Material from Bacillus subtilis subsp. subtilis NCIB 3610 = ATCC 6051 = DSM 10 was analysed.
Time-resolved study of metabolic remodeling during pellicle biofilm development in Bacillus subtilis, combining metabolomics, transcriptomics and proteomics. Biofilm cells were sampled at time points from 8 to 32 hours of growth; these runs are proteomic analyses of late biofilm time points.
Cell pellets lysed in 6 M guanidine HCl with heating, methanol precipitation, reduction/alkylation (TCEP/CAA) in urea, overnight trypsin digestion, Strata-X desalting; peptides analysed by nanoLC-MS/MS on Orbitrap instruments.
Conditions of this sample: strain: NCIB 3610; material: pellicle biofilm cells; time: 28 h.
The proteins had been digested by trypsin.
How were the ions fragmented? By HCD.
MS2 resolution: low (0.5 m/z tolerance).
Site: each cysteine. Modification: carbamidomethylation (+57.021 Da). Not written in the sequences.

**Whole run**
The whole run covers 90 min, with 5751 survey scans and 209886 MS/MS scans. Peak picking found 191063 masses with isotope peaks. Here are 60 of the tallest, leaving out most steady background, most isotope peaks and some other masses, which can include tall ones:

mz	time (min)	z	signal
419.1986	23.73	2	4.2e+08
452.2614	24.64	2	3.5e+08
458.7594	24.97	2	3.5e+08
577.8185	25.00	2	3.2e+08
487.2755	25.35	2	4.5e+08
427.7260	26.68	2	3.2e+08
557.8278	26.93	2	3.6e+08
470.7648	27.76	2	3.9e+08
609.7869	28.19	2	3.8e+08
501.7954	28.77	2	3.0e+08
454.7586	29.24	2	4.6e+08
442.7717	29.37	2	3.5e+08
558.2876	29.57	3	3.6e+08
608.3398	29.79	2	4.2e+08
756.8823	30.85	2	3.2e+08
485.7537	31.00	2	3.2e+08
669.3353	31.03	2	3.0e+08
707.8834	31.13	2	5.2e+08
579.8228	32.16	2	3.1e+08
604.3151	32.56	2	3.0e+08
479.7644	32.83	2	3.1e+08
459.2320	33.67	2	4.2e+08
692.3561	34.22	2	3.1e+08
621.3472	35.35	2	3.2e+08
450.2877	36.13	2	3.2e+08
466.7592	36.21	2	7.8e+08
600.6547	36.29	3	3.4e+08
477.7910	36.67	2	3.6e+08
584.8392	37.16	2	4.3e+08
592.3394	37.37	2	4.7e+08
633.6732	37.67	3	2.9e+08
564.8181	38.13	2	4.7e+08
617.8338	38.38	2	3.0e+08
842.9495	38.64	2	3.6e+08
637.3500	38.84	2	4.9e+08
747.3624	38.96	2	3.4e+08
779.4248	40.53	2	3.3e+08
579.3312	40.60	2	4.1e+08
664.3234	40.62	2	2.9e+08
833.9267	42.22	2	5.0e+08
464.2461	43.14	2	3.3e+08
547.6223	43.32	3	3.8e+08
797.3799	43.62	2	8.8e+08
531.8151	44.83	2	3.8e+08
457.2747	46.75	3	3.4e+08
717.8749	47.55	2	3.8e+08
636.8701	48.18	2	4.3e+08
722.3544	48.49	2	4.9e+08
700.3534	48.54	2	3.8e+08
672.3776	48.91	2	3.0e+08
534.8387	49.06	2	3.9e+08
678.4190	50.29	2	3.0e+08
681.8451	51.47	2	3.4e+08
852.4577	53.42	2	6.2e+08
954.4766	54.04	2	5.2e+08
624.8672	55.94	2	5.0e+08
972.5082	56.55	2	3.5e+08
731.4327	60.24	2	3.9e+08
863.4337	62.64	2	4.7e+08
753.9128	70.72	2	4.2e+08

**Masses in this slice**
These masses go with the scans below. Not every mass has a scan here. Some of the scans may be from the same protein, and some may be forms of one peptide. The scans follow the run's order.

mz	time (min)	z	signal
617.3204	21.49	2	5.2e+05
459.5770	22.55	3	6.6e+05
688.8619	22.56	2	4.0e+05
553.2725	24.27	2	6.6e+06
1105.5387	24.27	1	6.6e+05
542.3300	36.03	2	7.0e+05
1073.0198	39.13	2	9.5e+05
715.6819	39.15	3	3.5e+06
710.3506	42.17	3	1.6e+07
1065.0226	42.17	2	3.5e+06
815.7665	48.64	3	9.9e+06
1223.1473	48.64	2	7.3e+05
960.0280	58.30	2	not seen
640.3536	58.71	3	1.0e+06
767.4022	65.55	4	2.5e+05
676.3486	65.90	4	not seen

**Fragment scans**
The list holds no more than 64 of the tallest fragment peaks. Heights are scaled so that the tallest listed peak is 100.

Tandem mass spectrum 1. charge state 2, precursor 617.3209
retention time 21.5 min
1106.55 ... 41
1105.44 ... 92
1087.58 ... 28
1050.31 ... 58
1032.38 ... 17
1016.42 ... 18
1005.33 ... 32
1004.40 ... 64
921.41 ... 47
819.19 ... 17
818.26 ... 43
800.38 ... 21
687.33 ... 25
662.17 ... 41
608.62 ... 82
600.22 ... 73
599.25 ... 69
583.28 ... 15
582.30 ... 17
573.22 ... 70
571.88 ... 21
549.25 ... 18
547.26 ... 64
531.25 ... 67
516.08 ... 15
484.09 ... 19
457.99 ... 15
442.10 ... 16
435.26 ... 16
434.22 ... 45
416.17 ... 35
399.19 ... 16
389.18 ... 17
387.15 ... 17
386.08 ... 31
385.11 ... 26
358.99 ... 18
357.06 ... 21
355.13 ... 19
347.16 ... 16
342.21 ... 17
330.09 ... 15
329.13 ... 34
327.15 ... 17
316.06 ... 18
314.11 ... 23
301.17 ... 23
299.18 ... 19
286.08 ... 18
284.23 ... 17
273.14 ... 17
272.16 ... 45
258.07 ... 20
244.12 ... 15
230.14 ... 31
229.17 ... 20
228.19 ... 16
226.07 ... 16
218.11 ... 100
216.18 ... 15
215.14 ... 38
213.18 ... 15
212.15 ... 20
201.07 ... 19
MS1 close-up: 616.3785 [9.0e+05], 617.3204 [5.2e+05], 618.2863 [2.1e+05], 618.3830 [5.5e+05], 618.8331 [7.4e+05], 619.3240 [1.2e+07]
Potential peptides:
1. KTADGVDLSEAK, 99%
Protein: Electron transfer flavoprotein subunit alpha (etfA, P94551)
Annotated peaks: {"y2": 218.11, "y3": 347.16, "y4": 434.22, "y5": 547.26, "y6": 662.17, "y8": 818.26, "y10": 1004.40, "y11": 1105.44, "b2": 230.14, "b3": 301.17, "b4": 416.17, "b7": 687.33, "b8": 800.38, "b10": 1016.42, "b11": 1087.58, "y2-NH3": 201.07, "b2-H2O": 212.15, "b4-NH3": 399.19, "precursor-H2O^2": 608.62, "y4 M+1": 435.26, "y8 M+1": 819.19, "y10 M+1": 1005.33, "y11 M+1": 1106.55}

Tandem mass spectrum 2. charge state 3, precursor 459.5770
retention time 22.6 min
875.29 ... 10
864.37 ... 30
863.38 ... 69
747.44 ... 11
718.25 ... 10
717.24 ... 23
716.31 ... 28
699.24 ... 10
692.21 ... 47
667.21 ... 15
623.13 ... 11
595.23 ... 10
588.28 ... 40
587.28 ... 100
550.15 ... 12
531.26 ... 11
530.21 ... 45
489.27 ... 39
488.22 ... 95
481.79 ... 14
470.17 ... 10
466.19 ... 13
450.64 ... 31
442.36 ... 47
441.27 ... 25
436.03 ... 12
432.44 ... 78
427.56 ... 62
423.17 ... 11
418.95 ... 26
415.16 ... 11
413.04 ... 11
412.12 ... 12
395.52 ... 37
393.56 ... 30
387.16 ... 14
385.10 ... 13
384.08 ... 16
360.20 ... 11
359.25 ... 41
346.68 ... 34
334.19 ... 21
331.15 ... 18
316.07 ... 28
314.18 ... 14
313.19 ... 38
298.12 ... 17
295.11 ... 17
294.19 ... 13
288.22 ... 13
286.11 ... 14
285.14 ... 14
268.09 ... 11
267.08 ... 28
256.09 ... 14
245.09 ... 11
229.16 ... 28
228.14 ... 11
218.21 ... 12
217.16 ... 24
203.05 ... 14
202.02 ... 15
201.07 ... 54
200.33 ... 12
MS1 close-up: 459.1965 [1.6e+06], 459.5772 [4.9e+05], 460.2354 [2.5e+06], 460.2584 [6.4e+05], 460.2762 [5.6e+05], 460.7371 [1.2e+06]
Potential peptides:
1. VEDAVPVHPNTAK, 99%
Protein: Probable L-serine dehydratase, beta chain (sdaAB, O34635)
Annotated peaks: {"y5": 530.21, "y6": 667.21, "y6^2": 334.19, "y8": 863.38, "y8^2": 432.44, "y9^2": 481.79, "b2": 229.16, "b7-H2O^2": 346.68, "a2": 201.07, "a3": 316.07, "y5 M+1": 531.26, "y8 M+1": 864.37}

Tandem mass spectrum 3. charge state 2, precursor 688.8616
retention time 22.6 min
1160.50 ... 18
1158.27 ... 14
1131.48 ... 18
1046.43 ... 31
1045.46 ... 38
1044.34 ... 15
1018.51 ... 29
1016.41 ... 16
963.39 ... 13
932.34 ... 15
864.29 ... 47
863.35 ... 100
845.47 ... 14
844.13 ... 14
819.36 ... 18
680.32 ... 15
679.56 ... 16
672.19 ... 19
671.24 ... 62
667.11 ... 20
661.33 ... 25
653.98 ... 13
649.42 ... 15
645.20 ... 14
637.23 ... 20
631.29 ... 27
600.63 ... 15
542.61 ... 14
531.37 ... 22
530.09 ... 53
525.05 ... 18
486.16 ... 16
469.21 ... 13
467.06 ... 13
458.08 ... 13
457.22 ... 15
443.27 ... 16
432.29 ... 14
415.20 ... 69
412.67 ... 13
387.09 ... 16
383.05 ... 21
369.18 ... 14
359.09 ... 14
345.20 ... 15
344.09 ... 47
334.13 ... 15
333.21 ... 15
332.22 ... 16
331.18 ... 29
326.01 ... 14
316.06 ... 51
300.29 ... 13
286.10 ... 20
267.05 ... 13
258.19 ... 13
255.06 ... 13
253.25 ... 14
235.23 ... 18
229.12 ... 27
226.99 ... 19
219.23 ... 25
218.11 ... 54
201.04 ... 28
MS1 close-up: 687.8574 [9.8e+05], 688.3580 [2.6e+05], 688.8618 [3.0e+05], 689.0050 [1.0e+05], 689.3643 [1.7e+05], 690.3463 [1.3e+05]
Same neutral mass as scan 2, at another charge and at about the same time. The peaks in common include that scan's b2, y5, y6, y6^2, y8 and y8^2.
Potential peptides:
1. VEDAVPVHPNTAK, 98%
Protein: Probable L-serine dehydratase, beta chain (sdaAB, O34635)
Annotated peaks: {"y2": 218.11, "y5": 530.09, "y6": 667.11, "y6^2": 334.13, "y8": 863.35, "y8^2": 432.29, "b2": 229.12, "b3": 344.09, "b4": 415.20, "b3-H2O": 326.01, "a3": 316.06, "a4": 387.09, "a5": 486.16, "a2 or y2-NH3": 201.04, "y11-NH3 or a11": 1131.48, "y8 M+1": 864.29}

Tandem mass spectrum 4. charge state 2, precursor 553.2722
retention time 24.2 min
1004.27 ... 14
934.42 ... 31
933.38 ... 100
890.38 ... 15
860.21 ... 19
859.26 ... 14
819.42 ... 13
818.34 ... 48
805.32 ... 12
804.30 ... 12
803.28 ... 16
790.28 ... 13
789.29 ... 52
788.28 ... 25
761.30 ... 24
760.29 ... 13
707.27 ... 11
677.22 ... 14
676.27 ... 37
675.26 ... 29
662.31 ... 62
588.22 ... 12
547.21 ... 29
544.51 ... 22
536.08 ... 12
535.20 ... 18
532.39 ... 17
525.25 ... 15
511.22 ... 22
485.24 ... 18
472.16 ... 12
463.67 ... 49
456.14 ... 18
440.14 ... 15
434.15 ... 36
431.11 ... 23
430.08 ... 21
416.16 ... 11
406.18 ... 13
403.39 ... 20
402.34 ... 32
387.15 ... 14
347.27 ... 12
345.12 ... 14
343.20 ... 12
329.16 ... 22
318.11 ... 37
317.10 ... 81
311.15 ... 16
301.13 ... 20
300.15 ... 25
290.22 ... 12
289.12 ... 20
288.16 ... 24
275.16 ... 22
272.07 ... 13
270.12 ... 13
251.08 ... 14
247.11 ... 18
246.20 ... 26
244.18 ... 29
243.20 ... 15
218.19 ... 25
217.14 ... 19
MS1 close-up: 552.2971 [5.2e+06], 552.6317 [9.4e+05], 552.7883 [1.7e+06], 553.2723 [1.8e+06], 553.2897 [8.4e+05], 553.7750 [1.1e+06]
Relative to scan 1, this peptide measures about 128.10 Da lighter. Shared peaks include that scan's y2, y3, y4, y5, y6 and y8. Shifted by that mass: scan 1's b4 to 288.16 (b3 here).
Potential peptides:
1. TADGVDLSEAK, 99%
Protein: Electron transfer flavoprotein subunit alpha (etfA, P94551)
Annotated peaks: {"y2": 218.19, "y3": 347.27, "y4": 434.15, "y5": 547.21, "y6": 662.31, "y7": 761.30, "y8": 818.34, "y9": 933.38, "b3": 288.16, "b4": 345.12, "y3-H2O": 329.16, "b3-H2O": 270.12, "a4": 317.10, "y4-H2O or a5": 416.16, "y8 M+1": 819.42, "y9 M+1": 934.42}

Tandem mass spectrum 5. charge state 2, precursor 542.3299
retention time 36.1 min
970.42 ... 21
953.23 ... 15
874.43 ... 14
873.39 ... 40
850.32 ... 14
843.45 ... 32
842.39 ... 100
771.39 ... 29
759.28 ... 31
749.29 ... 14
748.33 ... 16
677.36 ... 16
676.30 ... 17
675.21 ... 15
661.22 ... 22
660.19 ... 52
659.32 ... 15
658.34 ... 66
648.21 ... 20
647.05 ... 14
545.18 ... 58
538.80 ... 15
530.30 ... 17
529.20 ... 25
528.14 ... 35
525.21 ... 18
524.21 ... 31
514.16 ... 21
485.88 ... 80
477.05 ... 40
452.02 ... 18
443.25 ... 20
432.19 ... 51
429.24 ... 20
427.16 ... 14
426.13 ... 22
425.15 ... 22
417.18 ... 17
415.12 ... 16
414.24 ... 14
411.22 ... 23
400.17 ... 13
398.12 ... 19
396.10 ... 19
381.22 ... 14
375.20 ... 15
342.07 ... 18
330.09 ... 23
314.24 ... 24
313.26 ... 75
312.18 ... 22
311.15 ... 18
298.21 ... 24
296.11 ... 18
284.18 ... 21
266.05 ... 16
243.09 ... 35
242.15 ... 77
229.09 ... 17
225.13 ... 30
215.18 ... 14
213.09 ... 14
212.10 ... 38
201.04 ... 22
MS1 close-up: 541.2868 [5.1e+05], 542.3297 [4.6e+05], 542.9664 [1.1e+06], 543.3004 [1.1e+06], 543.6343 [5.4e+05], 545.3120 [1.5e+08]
Potential peptides:
1. IQAIILGGNGK, 99%
Protein: Probable sporulation protein YlmC (ylmC, O31725)
Annotated peaks: {"y4": 375.20, "y5": 432.19, "y6": 545.18, "y7": 658.34, "y8": 771.39, "y9": 842.39, "y10": 970.42, "y10^2": 485.88, "b2": 242.15, "b3": 313.26, "b4": 426.13, "y5-NH3": 415.12, "b2-NH3": 225.13, "b3-NH3": 296.11, "b8-H2O": 748.33, "y7 M+1": 659.32, "y9 M+1": 843.45}

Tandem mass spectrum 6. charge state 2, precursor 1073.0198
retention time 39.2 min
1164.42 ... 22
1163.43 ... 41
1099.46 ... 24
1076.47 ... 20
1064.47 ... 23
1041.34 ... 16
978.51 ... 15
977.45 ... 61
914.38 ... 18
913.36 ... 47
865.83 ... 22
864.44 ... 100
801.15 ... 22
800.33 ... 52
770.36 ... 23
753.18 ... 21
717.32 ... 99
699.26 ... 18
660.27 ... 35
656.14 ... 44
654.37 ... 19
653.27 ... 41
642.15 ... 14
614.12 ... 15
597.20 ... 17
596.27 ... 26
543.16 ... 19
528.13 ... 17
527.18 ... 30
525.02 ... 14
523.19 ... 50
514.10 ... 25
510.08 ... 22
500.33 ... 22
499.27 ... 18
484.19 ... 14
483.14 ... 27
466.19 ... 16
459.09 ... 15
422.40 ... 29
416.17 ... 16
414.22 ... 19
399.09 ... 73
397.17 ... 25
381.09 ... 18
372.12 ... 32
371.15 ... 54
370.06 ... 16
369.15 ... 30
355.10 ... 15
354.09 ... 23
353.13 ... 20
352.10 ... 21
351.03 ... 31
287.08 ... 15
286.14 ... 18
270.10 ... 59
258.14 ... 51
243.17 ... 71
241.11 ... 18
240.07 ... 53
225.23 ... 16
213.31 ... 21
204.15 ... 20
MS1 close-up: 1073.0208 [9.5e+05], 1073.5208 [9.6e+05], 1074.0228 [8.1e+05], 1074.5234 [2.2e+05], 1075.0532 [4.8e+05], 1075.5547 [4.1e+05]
Potential peptides:
1. GVIEQENPDSVIFGHTAM[Oxidation]GK, 99%
Protein: Electron transfer flavoprotein subunit alpha (etfA, P94551)
Annotated peaks: {"y2": 204.15, "y3": 351.03, "y5": 523.19, "y6": 660.27, "y7": 717.32, "y8": 864.44, "y9": 977.45, "y10": 1076.47, "y11": 1163.43, "b3": 270.10, "b4": 399.09, "b5": 527.18, "b6": 656.14, "b7": 770.36, "y6-H2O": 642.15, "y7-H2O": 699.26, "b4-H2O": 381.09, "b5-NH3": 510.08, "b7-NH3": 753.18, "a4": 371.15, "a5": 499.27, "y9 M+1": 978.51, "y11 M+1": 1164.42}

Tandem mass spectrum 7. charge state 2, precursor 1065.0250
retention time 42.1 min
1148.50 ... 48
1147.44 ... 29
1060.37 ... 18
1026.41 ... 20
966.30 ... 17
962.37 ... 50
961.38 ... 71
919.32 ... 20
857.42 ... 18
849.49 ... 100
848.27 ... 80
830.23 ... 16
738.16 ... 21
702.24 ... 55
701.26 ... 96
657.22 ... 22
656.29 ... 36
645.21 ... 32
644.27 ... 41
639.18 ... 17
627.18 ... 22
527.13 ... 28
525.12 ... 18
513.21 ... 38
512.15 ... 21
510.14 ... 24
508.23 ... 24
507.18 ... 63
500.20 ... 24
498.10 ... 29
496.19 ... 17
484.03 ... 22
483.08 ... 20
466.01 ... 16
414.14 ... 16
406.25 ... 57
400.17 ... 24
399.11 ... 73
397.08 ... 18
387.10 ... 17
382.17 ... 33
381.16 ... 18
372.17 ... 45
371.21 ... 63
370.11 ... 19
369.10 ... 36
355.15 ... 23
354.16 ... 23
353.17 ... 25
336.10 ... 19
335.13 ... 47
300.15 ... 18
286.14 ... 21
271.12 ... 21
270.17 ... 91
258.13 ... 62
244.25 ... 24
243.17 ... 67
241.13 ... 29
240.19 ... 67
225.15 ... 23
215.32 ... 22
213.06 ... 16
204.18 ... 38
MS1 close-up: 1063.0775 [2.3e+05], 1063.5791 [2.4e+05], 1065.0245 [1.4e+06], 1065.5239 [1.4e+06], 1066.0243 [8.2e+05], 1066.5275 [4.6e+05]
Compared with scan 6, the neutral mass is about 15.99 Da lighter. The peaks in common include scan 6's b3, b4, b5, b6 and y2. Moved by the same mass: scan 6's y3 to 335.13, y5 to 507.18, y6 to 644.27, y7 to 701.26, y8 to 848.27.
Potential peptides:
1. GVIEQENPDSVIFGHTAMGK, 99%
Protein: Electron transfer flavoprotein subunit alpha (etfA, P94551)
Annotated peaks: {"y2": 204.18, "y3": 335.13, "y4": 406.25, "y5": 507.18, "y6": 644.27, "y7": 701.26, "y8": 848.27, "y9": 961.38, "y10": 1060.37, "y11": 1147.44, "b3": 270.17, "b4": 399.11, "b5": 527.13, "b6": 656.29, "y6-NH3": 627.18, "b4-H2O": 381.16, "b5-NH3": 510.14, "b6-NH3": 639.18, "b8-H2O": 849.49, "b4 M+1": 400.17, "y5 M+1": 508.23, "y7 M+1": 702.24, "y9 M+1": 962.37}

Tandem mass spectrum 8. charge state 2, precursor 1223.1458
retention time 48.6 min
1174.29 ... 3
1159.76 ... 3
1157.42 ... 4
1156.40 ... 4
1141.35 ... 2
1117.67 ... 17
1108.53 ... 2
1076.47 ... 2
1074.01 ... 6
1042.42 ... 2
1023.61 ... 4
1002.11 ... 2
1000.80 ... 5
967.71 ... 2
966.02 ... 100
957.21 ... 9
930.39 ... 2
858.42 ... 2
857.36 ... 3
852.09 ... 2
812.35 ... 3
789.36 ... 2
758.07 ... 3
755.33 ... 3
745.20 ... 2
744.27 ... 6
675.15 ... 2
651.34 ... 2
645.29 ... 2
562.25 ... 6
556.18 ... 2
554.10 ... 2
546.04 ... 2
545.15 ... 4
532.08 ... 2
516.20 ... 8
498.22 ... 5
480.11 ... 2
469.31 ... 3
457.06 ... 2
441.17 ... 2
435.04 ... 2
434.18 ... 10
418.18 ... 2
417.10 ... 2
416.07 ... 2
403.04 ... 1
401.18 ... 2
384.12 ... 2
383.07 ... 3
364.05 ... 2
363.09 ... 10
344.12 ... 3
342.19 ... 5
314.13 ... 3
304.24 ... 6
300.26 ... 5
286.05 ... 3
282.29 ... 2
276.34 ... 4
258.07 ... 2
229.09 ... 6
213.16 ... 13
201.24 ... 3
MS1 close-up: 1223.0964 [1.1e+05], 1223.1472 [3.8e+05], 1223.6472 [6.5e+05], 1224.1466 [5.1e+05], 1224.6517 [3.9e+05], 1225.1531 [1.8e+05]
Potential peptides:
1. VISTDPMIFATIRPNNIQASEK, 99%
Protein: Electron transfer flavoprotein subunit alpha (etfA, P94551)
Annotated peaks: {"y3": 363.09, "y4": 434.18, "y5": 562.25, "y6": 675.15, "y7": 789.36, "y10": 1156.40, "b2": 213.16, "b3": 300.26, "b4": 401.18, "b5": 516.20, "b7": 744.27, "b8": 857.36, "y4-NH3": 417.10, "y5-NH3": 545.15, "b4-H2O": 383.07, "b5-H2O": 498.22, "y3 M+1": 364.05, "y4 M+1": 435.04, "y5-NH3 M+1": 546.04, "b7 M+1": 745.20, "b8 M+1": 858.42}

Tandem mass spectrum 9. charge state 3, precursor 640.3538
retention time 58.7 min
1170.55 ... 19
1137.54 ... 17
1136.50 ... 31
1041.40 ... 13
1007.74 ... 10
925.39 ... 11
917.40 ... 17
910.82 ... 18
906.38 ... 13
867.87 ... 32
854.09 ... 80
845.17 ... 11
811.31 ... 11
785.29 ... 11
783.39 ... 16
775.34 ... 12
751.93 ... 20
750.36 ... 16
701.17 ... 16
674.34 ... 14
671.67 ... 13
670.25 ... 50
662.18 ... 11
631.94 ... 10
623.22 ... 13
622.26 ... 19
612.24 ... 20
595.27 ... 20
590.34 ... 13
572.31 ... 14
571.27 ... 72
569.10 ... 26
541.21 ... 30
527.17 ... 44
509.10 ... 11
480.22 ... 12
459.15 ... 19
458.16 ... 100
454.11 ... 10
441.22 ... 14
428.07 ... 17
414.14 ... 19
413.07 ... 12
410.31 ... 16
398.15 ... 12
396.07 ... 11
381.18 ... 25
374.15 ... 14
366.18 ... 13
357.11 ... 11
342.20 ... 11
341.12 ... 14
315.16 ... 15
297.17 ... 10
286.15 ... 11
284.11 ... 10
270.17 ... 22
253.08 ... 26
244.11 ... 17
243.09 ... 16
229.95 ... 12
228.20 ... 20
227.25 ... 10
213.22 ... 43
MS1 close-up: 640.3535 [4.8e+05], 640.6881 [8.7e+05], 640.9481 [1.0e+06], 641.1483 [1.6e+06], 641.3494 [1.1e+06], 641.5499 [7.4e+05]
Potential peptides:
1. VLGFFGKEEELVIPWR, 99%
Protein: Probable sporulation protein YlmC (ylmC, O31725)
Annotated peaks: {"y3": 458.16, "y4": 571.27, "y4^2": 286.15, "y5": 670.25, "y6": 783.39, "y9": 1170.55, "y12^2": 751.93, "y14^2": 854.09, "b2": 213.22, "b3": 270.17, "b10": 1136.50, "y3 M+1": 459.15, "y4 M+1": 572.31, "b10 M+1": 1137.54}

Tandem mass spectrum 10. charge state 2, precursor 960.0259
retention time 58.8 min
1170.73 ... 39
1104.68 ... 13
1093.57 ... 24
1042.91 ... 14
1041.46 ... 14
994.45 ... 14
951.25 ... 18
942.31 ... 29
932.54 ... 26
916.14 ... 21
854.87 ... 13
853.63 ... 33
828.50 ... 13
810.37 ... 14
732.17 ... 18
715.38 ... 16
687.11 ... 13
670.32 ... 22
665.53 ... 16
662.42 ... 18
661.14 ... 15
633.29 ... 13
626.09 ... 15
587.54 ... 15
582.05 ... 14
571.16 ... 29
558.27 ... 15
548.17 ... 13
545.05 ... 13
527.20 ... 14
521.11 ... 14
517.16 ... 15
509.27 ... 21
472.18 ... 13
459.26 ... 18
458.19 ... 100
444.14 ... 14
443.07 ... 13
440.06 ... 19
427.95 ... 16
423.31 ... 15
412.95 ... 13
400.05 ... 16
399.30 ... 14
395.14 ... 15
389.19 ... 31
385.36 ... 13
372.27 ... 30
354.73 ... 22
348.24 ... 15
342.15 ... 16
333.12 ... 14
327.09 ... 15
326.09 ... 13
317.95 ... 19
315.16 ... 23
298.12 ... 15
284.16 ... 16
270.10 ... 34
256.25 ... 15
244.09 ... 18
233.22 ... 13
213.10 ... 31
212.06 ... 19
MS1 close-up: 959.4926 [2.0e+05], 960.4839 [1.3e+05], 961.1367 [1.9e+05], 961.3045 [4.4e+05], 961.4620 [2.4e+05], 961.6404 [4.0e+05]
Same neutral mass as scan 9, in a different charge state and at about the same time. Recurring here: scan 9's b2, b3, y3, y4, y5, y9 and y14^2.
Potential peptides:
1. VLGFFGKEEELVIPWR, 90%
Protein: Probable sporulation protein YlmC (ylmC, O31725)
Annotated peaks: {"y3": 458.19, "y4": 571.16, "y5": 670.32, "y8": 1041.46, "y9": 1170.73, "y14^2": 853.63, "b2": 213.10, "b3": 270.10, "a4": 389.19, "precursor-H2O^2": 951.25, "y3 M+1": 459.26}

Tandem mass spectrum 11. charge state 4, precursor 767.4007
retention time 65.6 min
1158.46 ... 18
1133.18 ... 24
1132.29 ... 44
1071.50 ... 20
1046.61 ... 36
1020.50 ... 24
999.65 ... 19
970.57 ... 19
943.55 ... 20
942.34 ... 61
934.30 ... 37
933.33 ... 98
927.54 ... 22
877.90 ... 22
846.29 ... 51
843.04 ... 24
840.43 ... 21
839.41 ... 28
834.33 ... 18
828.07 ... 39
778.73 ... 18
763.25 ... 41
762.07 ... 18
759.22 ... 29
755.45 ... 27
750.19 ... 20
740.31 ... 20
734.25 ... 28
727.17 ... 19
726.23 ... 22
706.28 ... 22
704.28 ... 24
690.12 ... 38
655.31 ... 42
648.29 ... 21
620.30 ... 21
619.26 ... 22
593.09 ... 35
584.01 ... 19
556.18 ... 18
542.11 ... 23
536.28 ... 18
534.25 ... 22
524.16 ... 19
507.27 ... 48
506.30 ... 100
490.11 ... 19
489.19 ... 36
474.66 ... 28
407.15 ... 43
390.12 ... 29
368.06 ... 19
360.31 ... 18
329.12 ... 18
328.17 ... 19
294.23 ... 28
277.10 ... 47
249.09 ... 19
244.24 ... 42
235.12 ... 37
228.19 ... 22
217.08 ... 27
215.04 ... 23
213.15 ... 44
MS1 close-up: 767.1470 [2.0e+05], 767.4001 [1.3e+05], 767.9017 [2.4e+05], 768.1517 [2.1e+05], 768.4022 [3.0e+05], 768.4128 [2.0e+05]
Potential peptides:
1. KDIGQLALMTIEVDQNIDDHILDELSK, 99%
Protein: Probable L-serine dehydratase, beta chain (sdaAB, O34635)
Annotated peaks: {"y6": 704.28, "y14^2": 828.07, "y15^2": 877.90, "b2": 244.24, "b5": 542.11, "b6": 655.31, "b6^2": 328.17, "b7": 726.23, "b8": 839.41, "b9": 970.57, "b10": 1071.50, "b10^2": 536.28, "b18^2": 999.65, "y2-NH3": 217.08, "b5-H2O": 524.16, "b14-H2O^2": 755.45, "b11^2 or y10^2": 593.09, "b17^2 or y16^2": 942.34}

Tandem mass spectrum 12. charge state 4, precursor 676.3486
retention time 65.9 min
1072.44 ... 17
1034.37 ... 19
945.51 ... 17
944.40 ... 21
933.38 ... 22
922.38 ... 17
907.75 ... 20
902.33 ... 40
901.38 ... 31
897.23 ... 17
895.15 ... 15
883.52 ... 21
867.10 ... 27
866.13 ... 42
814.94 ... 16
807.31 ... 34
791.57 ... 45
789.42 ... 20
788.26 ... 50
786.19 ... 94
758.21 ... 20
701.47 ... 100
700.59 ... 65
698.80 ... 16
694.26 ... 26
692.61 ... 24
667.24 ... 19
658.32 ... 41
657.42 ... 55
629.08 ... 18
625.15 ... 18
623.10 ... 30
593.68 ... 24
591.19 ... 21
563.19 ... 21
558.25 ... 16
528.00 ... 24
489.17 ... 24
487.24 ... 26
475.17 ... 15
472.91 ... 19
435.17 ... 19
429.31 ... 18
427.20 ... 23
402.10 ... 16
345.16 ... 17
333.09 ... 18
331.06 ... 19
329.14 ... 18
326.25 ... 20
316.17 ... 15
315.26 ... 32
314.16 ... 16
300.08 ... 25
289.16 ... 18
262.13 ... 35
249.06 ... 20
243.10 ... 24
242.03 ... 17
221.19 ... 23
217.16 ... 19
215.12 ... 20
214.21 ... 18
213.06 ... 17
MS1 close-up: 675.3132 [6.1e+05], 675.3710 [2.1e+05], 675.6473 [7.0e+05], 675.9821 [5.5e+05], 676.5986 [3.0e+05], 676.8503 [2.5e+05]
Potential peptides:
1. VVTPDLYIACGISGAIQHLAGMSNSK, 99%
Protein: Electron transfer flavoprotein subunit alpha (etfA, P94551)
Annotated peaks: {"y4": 435.17, "y6": 623.10, "y7": 694.26, "y8": 807.31, "y9": 944.40, "y10": 1072.44, "y13^2": 657.42, "y14^2": 700.59, "y16^2": 786.19, "y17^2": 866.13, "b3": 300.08, "b7": 788.26, "y3-NH3": 331.06, "b8 or y18^2": 901.38, "b7 M+1": 789.42}

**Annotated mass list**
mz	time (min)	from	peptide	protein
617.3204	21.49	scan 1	KTADGVDLSEAK	etfA
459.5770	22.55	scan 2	VEDAVPVHPNTAK	sdaAB
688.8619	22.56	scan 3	VEDAVPVHPNTAK	sdaAB
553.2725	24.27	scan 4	TADGVDLSEAK	etfA
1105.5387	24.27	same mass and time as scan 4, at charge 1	TADGVDLSEAK	etfA
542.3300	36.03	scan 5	IQAIILGGNGK	ylmC
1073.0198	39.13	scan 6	GVIEQENPDSVIFGHTAM[Oxidation]GK	etfA
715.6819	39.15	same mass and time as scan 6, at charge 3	GVIEQENPDSVIFGHTAM[Oxidation]GK	etfA
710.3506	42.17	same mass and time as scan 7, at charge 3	GVIEQENPDSVIFGHTAMGK	etfA
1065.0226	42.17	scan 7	GVIEQENPDSVIFGHTAMGK	etfA
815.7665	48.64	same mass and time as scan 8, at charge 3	VISTDPMIFATIRPNNIQASEK	etfA
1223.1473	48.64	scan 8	VISTDPMIFATIRPNNIQASEK	etfA
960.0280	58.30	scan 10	VLGFFGKEEELVIPWR	ylmC
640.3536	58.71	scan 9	VLGFFGKEEELVIPWR	ylmC
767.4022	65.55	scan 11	KDIGQLALMTIEVDQNIDDHILDELSK	sdaAB
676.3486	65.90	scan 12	VVTPDLYIACGISGAIQHLAGMSNSK	etfA

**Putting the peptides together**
- Scans 1, 4, 6, 7, 8 and 12: 5 peptides of Electron transfer flavoprotein subunit alpha (etfA, P94551). These scans cover residues 82-101, 144-165, 193-204 and 257-282 of its 325 residues.
- Scans 2, 3 and 11: 2 peptides of Probable L-serine dehydratase, beta chain (sdaAB, O34635). These scans cover residues 96-108 and 182-208 of its 220 residues.
- Scans 5, 9 and 10: 2 peptides of Probable sporulation protein YlmC (ylmC, O31725). These scans cover residues 36-62 of its 81 residues.